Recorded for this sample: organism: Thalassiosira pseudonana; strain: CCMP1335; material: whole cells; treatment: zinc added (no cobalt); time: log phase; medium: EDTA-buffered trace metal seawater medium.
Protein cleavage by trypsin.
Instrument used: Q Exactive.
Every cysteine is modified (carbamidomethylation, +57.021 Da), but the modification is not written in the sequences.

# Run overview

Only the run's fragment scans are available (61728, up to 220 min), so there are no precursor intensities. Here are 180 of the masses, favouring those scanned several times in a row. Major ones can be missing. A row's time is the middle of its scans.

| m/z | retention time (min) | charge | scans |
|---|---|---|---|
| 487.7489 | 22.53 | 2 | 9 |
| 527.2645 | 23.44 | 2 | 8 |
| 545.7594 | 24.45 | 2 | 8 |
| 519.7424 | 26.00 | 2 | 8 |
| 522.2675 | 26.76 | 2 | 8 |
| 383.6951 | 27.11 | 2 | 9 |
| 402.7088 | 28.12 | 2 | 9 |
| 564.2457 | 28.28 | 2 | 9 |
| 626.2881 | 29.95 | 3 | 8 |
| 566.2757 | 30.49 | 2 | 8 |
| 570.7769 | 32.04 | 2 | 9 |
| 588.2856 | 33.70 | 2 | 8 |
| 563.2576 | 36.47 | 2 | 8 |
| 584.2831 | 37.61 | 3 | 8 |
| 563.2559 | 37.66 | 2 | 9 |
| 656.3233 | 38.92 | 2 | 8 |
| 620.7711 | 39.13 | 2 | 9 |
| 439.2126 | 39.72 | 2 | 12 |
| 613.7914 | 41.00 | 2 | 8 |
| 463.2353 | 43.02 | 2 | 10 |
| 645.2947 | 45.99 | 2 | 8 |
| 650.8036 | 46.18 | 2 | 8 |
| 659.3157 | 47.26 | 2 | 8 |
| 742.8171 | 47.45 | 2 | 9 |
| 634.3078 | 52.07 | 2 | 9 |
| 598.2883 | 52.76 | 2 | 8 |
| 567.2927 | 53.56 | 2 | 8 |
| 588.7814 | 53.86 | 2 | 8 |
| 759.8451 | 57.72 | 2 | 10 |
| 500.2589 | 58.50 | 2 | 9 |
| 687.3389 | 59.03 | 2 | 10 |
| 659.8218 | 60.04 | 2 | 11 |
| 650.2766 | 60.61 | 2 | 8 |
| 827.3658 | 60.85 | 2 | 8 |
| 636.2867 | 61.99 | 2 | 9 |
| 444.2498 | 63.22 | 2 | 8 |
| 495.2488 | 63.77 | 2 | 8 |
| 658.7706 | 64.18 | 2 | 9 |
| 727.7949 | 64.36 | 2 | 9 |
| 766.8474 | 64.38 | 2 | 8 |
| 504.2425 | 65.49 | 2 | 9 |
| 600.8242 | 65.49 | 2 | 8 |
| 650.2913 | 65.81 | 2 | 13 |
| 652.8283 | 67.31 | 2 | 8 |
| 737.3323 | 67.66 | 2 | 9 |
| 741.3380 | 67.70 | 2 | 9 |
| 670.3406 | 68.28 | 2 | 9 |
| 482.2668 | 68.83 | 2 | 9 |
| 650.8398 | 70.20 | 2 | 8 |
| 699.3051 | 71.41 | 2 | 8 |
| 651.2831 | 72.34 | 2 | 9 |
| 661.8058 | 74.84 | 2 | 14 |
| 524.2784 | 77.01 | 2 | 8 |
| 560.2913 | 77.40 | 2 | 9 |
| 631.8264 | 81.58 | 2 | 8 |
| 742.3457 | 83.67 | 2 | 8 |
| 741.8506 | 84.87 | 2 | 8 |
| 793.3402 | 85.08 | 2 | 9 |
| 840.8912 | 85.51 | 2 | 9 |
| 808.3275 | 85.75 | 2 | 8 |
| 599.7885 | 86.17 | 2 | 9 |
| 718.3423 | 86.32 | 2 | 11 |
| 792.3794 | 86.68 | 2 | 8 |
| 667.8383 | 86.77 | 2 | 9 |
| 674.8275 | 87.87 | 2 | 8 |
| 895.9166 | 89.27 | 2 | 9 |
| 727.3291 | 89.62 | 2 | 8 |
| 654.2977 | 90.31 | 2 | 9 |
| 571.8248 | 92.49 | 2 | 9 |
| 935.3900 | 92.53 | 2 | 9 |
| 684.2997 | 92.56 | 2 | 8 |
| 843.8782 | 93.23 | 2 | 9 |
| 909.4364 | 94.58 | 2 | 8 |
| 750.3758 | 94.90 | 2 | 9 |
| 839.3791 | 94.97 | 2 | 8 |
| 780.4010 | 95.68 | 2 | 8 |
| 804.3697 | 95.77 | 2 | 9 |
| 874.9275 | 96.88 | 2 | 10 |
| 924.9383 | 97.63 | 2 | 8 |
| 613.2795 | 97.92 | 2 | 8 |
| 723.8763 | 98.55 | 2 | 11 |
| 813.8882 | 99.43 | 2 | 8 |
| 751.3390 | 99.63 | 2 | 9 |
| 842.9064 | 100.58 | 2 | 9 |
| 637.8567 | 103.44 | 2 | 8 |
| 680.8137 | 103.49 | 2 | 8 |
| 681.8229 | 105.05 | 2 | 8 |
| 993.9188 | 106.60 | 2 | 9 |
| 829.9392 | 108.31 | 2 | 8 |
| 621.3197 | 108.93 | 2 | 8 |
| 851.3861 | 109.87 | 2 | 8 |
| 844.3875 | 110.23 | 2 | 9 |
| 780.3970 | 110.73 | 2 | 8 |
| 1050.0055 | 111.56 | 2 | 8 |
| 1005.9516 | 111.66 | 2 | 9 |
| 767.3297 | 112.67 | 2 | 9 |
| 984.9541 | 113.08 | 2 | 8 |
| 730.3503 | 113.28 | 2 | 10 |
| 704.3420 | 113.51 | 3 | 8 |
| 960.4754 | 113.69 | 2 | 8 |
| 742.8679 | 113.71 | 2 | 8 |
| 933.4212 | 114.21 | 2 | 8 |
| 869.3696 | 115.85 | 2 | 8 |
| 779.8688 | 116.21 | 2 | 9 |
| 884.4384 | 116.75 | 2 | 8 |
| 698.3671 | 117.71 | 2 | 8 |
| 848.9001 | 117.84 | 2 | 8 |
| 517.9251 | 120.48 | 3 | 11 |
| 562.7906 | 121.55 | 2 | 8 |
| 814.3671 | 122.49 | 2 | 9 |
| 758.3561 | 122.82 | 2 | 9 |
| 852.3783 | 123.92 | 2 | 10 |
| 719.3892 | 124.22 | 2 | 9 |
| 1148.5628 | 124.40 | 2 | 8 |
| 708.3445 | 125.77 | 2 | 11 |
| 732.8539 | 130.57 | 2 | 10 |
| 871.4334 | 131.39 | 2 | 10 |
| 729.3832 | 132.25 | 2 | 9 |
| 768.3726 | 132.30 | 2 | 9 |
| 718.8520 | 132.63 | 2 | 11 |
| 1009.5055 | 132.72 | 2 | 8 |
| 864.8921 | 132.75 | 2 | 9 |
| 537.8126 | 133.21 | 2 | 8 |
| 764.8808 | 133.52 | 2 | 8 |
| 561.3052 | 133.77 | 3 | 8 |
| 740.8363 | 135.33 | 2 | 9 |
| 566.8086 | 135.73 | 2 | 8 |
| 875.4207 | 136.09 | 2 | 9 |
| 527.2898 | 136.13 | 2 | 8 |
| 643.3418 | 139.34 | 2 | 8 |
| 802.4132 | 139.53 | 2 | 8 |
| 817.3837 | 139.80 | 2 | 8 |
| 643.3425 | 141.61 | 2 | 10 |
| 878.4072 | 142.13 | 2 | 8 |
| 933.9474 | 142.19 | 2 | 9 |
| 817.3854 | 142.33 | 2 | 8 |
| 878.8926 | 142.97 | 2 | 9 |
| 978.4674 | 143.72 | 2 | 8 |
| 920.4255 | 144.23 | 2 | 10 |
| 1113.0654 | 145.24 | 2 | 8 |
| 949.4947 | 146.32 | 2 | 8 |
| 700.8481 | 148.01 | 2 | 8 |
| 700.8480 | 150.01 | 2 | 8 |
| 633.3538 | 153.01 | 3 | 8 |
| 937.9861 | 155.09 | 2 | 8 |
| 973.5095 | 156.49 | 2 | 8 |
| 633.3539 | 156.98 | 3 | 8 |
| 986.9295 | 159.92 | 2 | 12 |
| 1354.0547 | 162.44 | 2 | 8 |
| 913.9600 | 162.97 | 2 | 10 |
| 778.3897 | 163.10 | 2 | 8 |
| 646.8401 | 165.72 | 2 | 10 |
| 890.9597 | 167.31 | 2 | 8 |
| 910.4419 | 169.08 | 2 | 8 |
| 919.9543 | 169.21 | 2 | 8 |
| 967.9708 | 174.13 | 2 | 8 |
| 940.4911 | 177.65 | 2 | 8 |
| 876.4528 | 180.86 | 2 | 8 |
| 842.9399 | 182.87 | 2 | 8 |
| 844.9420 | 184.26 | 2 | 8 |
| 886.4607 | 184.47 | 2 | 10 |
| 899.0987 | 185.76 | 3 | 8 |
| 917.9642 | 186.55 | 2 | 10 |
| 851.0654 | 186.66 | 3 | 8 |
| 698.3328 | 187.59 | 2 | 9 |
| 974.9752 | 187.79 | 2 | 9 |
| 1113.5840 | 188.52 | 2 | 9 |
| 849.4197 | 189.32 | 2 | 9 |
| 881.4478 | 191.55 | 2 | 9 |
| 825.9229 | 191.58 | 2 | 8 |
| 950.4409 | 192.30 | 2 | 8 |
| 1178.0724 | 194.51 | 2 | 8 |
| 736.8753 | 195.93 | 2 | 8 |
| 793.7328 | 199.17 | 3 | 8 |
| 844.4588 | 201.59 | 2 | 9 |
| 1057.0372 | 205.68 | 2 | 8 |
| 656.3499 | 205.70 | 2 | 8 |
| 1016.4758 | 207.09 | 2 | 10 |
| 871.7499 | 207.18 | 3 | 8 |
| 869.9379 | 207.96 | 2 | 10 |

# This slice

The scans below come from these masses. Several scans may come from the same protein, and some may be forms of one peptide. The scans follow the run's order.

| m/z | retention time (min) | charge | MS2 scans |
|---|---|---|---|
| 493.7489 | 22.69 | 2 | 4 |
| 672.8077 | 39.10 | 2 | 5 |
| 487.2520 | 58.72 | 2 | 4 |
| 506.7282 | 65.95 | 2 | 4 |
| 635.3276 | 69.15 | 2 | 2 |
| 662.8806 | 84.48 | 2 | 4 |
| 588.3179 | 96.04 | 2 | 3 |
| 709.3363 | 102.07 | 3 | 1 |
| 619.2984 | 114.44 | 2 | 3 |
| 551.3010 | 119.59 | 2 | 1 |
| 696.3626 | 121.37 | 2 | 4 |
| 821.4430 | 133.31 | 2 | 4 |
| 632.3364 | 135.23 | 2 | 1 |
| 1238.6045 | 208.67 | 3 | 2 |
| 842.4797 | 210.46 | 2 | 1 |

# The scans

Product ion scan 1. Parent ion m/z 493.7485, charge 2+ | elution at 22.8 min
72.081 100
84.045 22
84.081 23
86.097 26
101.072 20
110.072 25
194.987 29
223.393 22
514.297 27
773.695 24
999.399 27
What it could be: {"DGTQAPGVNK": "tentative"}
Protein: Fe2OG dioxygenase domain-containing protein (THAPSDRAFT_8841, B8LC73, Thalassiosira pseudonana), if the peptide is right
Peak labels:
- 72.081: imm(V)
- 84.045: imm(Q-NH3)
- 84.081: imm(K-NH3)
- 101.072: imm(Q)
- 514.297: y5

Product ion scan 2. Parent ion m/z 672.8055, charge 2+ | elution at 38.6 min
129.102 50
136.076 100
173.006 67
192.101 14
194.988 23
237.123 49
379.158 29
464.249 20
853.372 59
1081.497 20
What it could be: {"YTNLSGQEGTM(+15.99)K": "tentative"}
Protein: Carbamoyl-phosphate synthase (glutamine-hydrolyzing) (THAPSDRAFT_24248, B8C8T5, Thalassiosira pseudonana), if the peptide is right
Peak labels:
- 129.102: y1-H2O
- 136.076: imm(Y)
- 237.123: a2
- 379.158: b3
- 853.372: y8

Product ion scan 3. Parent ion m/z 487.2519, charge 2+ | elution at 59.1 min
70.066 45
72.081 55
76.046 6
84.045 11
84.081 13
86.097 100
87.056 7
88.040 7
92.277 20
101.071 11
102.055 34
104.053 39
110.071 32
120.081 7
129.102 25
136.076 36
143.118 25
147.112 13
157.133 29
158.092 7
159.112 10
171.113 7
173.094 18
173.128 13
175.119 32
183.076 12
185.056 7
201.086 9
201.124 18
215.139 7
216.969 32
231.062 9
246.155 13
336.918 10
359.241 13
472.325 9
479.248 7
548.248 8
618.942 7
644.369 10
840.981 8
What it could be: {"EAEGDLIAR": "confident"}
Protein: Fe2OG dioxygenase domain-containing protein (THAPSDRAFT_270017, B8CEK4, Thalassiosira pseudonana)
Peak labels:
- 84.045: imm(E-H2O)
- 86.097: imm(L/I)
- 88.040: imm(D)
- 102.055: a1
- 158.092: y1-NH3
- 173.094: a2
- 175.119: y1
- 183.076: b2-H2O
- 201.086: b2
- 246.155: y2
- 359.241: y3
- 472.325: y4
- 644.369: y6

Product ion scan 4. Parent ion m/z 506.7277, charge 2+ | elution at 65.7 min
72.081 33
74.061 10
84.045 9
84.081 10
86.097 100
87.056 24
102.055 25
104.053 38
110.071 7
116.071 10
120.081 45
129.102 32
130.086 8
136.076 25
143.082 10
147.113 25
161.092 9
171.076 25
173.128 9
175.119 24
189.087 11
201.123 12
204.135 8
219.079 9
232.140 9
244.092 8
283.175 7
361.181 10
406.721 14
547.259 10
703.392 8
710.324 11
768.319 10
What it could be: {"STNYWEGR": "fairly confident"}
Protein: Fe2OG dioxygenase domain-containing protein (THAPSDRAFT_270017, B8CEK4, Thalassiosira pseudonana)
Peak labels:
- 74.061: imm(T)
- 84.045: imm(E-H2O)
- 87.056: imm(N)
- 102.055: imm(E)
- 136.076: imm(Y)
- 161.092: a2
- 171.076: b2-H2O
- 175.119: y1
- 189.087: b2
- 232.140: y2
- 361.181: y3
- 547.259: y4
- 710.324: y5

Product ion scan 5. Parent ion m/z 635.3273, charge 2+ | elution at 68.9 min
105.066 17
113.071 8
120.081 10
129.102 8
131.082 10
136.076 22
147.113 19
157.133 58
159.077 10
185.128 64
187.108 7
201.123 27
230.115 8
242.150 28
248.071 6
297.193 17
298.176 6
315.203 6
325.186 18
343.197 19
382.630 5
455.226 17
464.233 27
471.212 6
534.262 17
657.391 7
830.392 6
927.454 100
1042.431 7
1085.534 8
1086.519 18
What it could be: {"LAGTPGTAQYYK": "fairly confident"}
Protein: Carbamoyl-phosphate synthase (glutamine-hydrolyzing) (THAPSDRAFT_24248, B8C8T5, Thalassiosira pseudonana)
Peak labels:
- 129.102: y1-H2O
- 131.082: int(GT-CO)
- 136.076: imm(Y)
- 147.113: y1
- 157.133: a2
- 159.077: int(GT)
- 185.128: b2
- 230.115: int(AGT)
- 242.150: b3
- 315.203: a4
- 325.186: b4-H2O
- 343.197: b4
- 455.226: y8-H2O++
- 464.233: y8++
- 534.262: y10-H2O++
- 830.392: y7
- 927.454: y8
- 1085.534: y10

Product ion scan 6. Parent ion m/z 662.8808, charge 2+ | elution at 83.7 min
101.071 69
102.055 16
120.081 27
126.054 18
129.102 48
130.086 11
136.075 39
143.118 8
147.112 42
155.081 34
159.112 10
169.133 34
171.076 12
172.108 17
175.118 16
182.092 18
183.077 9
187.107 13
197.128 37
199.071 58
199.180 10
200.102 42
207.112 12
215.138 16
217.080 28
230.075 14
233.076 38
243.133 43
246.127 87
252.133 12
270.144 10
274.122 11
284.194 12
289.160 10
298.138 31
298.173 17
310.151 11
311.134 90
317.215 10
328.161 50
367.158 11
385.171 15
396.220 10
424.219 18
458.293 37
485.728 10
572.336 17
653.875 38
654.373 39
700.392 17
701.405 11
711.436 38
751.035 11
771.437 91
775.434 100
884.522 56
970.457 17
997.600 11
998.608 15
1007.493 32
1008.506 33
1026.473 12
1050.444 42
What it could be: {"QAQILAQNPTLK": "confident"}
Protein: Porphobilinogen deaminase, chloroplastic (PbgD, B8CA57, Thalassiosira pseudonana)
Peak labels:
- 101.071: a1
- 129.102: y1-H2O
- 130.086: y1-NH3
- 147.112: y1
- 172.108: a2
- 182.092: b2-H2O
- 183.077: b2-NH3
- 200.102: b2
- 310.151: b3-H2O
- 311.134: b3-NH3
- 328.161: b3
- 424.219: b4-NH3
- 458.293: y4
- 572.336: y5
- 653.875: parent-H2O++
- 654.373: parent-NH3++
- 700.392: y6
- 771.437: y7
- 884.522: y8
- 997.600: y9

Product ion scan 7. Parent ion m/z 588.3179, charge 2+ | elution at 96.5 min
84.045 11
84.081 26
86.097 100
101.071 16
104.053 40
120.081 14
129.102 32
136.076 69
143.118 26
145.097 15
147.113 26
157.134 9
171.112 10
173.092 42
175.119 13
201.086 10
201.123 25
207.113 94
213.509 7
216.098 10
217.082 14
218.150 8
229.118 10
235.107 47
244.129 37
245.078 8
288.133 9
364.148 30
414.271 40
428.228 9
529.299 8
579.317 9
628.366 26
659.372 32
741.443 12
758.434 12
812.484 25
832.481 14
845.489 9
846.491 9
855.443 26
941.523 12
What it could be: {"AYEALVDPVAK": "confident"}
Protein: J domain-containing protein (THAPSDRAFT_26957, B8BTM0, Thalassiosira pseudonana)
Peak labels:
- 84.045: imm(E-H2O)
- 84.081: imm(K-NH3)
- 86.097: imm(L/I)
- 129.102: y1-H2O
- 136.076: imm(Y)
- 143.118: int(VA-CO)
- 147.113: y1
- 171.112: int(VA)
- 173.092: int(EA-CO)
- 201.086: int(EA)
- 201.123: y2-NH3
- 207.113: a2
- 218.150: y2
- 235.107: b2
- 364.148: b3
- 414.271: y4
- 529.299: y5
- 579.317: parent-H2O++
- 628.366: y6
- 741.443: y7
- 812.484: y8
- 941.523: y9

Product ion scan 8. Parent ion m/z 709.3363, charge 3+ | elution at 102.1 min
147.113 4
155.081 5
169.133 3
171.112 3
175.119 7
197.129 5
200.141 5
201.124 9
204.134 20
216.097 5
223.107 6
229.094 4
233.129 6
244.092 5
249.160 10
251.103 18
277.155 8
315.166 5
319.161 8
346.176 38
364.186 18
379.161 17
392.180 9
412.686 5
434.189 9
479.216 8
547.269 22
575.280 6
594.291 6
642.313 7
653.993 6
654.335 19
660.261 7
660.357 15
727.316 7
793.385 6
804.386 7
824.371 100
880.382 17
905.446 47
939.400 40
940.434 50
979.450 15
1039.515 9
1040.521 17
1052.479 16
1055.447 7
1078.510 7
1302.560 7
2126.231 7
What it could be: unknown

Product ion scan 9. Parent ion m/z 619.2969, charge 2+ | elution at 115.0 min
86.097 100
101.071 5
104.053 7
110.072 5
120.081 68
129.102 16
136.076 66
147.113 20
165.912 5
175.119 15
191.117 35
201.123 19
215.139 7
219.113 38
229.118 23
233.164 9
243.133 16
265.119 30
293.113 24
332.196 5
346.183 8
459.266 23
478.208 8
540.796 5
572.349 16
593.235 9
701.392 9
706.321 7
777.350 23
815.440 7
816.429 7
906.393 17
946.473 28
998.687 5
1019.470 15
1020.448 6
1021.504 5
What it could be: {"AFLEALDGNCK": "confident"}
Protein: Porphobilinogen deaminase, chloroplastic (PbgD, B8CA57, Thalassiosira pseudonana)
Peak labels:
- 86.097: imm(L/I)
- 120.081: imm(F)
- 129.102: y1-H2O
- 147.113: y1
- 191.117: a2
- 201.123: int(LD-CO)
- 215.139: int(LE-CO)
- 219.113: b2
- 229.118: int(LD)
- 243.133: int(LE)
- 332.196: b3
- 478.208: y4
- 593.235: y5
- 706.321: y6
- 777.350: y7
- 906.393: y8
- 1019.470: y9
Looks chimeric with: YEMNELLNGR (2+, m/z 619.79): y1 175.119, b2 293.113, y3 346.183, y4 459.266, y5 572.349, y6 701.392, y7 815.440, y8 946.473

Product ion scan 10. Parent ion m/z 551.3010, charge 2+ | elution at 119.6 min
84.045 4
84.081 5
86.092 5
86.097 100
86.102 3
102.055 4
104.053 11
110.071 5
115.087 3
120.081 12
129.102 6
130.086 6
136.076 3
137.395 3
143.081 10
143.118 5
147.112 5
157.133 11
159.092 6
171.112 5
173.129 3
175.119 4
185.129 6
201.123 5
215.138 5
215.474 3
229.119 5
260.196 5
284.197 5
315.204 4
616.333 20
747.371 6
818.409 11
What it could be: {"GLIAMPDGSLK": "confident"}
Protein: Porphobilinogen deaminase, chloroplastic (PbgD, B8CA57, Thalassiosira pseudonana)
Peak labels:
- 84.081: imm(K-NH3)
- 86.097: imm(L/I)
- 104.053: imm(M)
- 129.102: y1-H2O
- 130.086: y1-NH3
- 143.118: a2
- 147.112: y1
- 157.133: int(IA-CO)
- 171.112: b2
- 173.129: int(SL-CO)
- 185.129: int(IA)
- 201.123: int(SL)
- 260.196: y2
- 284.197: b3
- 616.333: y6
- 747.371: y7
- 818.409: y8

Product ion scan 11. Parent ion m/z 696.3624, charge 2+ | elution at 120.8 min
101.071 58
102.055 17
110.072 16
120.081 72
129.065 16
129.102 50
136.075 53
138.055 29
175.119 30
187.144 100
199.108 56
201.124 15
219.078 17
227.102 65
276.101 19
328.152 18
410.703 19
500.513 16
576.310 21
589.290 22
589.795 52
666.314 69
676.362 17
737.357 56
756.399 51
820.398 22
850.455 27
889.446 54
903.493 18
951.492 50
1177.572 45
What it could be: {"TLPETLAGSAEFR": "confident"}
Protein: J domain-containing protein (THAPSDRAFT_26957, B8BTM0, Thalassiosira pseudonana)
Peak labels:
- 101.071: int(AG-CO)
- 102.055: imm(E)
- 120.081: imm(F)
- 129.065: int(AG)
- 175.119: y1
- 187.144: a2
- 199.108: int(PE-CO)
- 227.102: int(PE)
- 328.152: int(PET)
- 589.290: y11++
- 666.314: y6
- 737.357: y7
- 850.455: y8
- 951.492: y9
- 1177.572: y11

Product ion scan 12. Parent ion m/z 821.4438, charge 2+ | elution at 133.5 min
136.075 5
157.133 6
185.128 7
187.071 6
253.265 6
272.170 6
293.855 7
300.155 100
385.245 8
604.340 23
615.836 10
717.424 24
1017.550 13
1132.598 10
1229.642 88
What it could be: {"IADLPDNSVIGTASLR": "fairly confident"}
Protein: Porphobilinogen deaminase, chloroplastic (PbgD, B8CA57, Thalassiosira pseudonana)
Peak labels:
- 157.133: a2
- 185.128: b2
- 187.071: int(AD)
- 300.155: b3
- 604.340: y6
- 717.424: y7
- 1132.598: y11
- 1229.642: y12

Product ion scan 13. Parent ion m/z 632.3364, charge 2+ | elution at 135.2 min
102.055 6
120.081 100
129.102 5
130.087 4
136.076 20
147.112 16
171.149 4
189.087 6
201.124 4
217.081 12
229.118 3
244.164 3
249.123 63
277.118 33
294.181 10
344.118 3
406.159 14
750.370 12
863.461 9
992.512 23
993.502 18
What it could be: unassigned

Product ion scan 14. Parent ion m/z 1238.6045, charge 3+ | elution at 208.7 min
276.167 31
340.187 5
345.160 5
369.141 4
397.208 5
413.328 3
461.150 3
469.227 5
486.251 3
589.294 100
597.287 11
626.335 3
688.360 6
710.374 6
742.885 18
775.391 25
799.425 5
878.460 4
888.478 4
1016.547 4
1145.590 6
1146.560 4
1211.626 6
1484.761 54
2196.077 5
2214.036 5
What it could be: {"MVNP(+15.99)ALDGLEGIDSNLTDDEIPLEEQISVPTDTR as its M+1 isotope": "tentative", "M(+15.99)VNPALDGLEGIDSNLTDDEIPLEEQISVPTDTR as its M+1 isotope": "doubtful"}
Protein: Carbamoyl-phosphate synthase (glutamine-hydrolyzing) (THAPSDRAFT_24248, B8C8T5, Thalassiosira pseudonana)
Peak labels for the first candidate:
- 276.167: y2
- 340.187: int(EIP)
- 345.160: b3
- 461.150: int(TDDE)
- 469.227: int(PLEE)
- 589.294: y5
- 597.287: int(PLEEQ)
- 688.360: y6
- 710.374: int(PLEEQI)
- 742.885: y13++
- 775.391: y7
- 799.425: y14++
- 888.478: y8
- 1016.547: y9
- 1145.590: y10
- 1484.761: y13

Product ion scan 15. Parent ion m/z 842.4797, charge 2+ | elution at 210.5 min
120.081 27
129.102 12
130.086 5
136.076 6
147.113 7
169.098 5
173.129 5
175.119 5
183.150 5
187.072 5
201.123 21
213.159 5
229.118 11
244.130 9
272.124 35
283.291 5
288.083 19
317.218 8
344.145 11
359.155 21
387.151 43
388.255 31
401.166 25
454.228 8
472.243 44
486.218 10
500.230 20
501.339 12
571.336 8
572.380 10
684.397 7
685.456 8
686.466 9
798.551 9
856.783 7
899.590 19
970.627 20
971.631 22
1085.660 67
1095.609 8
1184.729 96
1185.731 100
What it could be: {"LDDGVVDATLLAIAGLK": "confident"}
Protein: Porphobilinogen deaminase, chloroplastic (PbgD, B8CA57, Thalassiosira pseudonana)
Peak labels:
- 129.102: y1-H2O
- 130.086: y1-NH3
- 147.113: y1
- 187.072: int(DA)
- 201.123: a2
- 229.118: b2
- 272.124: int(DGV)
- 288.083: int(DDG)
- 317.218: y3
- 344.145: b3
- 387.151: int(DDGV)
- 388.255: y4
- 401.166: b4
- 472.243: a5
- 500.230: b5
- 501.339: y5
- 572.380: y6
- 685.456: y7
- 798.551: y8
- 899.590: y9
- 970.627: y10
- 971.631: y10 iso1
- 1085.660: y11
- 1184.729: y12
- 1185.731: y12 iso1

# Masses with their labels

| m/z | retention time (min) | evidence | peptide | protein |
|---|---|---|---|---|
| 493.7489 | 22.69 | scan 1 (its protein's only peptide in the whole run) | DGTQAPGVNK (uncertain) | Fe2OG dioxygenase domain-containing protein (B8LC73), if the peptide is right (rests on one peptide) |
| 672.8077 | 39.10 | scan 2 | YTNLSGQEGTM(+15.99)K (uncertain) | Carbamoyl-phosphate synthase (glutamine-hydrolyzing) (B8C8T5), if the peptide is right |
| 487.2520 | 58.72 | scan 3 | EAEGDLIAR | Fe2OG dioxygenase domain-containing protein (B8CEK4) |
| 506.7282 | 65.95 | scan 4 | STNYWEGR | Fe2OG dioxygenase domain-containing protein (B8CEK4) |
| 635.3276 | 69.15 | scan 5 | LAGTPGTAQYYK | Carbamoyl-phosphate synthase (glutamine-hydrolyzing) (B8C8T5) |
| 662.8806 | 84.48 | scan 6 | QAQILAQNPTLK | PbgD |
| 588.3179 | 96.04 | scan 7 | AYEALVDPVAK | J domain-containing protein (B8BTM0) |
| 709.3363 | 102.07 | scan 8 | unassigned | - |
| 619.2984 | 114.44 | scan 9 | AFLEALDGNCK | PbgD |
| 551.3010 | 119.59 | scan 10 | GLIAMPDGSLK | PbgD |
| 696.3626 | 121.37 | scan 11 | TLPETLAGSAEFR | J domain-containing protein (B8BTM0) |
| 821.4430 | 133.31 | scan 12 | IADLPDNSVIGTASLR | PbgD |
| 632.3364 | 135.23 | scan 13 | unassigned | - |
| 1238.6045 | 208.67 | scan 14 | MVNP(+15.99)ALDGLEGIDSNLTDDEIPLEEQISVPTDTR as its M+1 isotope (site uncertain) | Carbamoyl-phosphate synthase (glutamine-hydrolyzing) (B8C8T5) |
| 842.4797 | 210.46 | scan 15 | LDDGVVDATLLAIAGLK | PbgD |

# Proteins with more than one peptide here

- Scans 3 and 4: 2 peptides of Fe2OG dioxygenase domain-containing protein (THAPSDRAFT_270017, B8CEK4, Thalassiosira pseudonana). These scans cover residues 100-107 and 175-183 of its 333 residues.
- Scans 5 and 14: 2 peptides of Carbamoyl-phosphate synthase (glutamine-hydrolyzing) (THAPSDRAFT_24248, B8C8T5, Thalassiosira pseudonana). These scans cover residues 797-830 and 1418-1429 of its 1535 residues. Scan 2 may belong here too.
- Scans 6, 9, 10, 12 and 15: 5 peptides of Porphobilinogen deaminase, chloroplastic (PbgD, B8CA57, Thalassiosira pseudonana). These scans cover residues 126-141, 143-154, 169-185, 243-253 and 271-281 of its 330 residues.
- Scans 7 and 11: 2 peptides of J domain-containing protein (THAPSDRAFT_26957, B8BTM0, Thalassiosira pseudonana). These scans cover residues 153-163 and 248-260 of its 641 residues.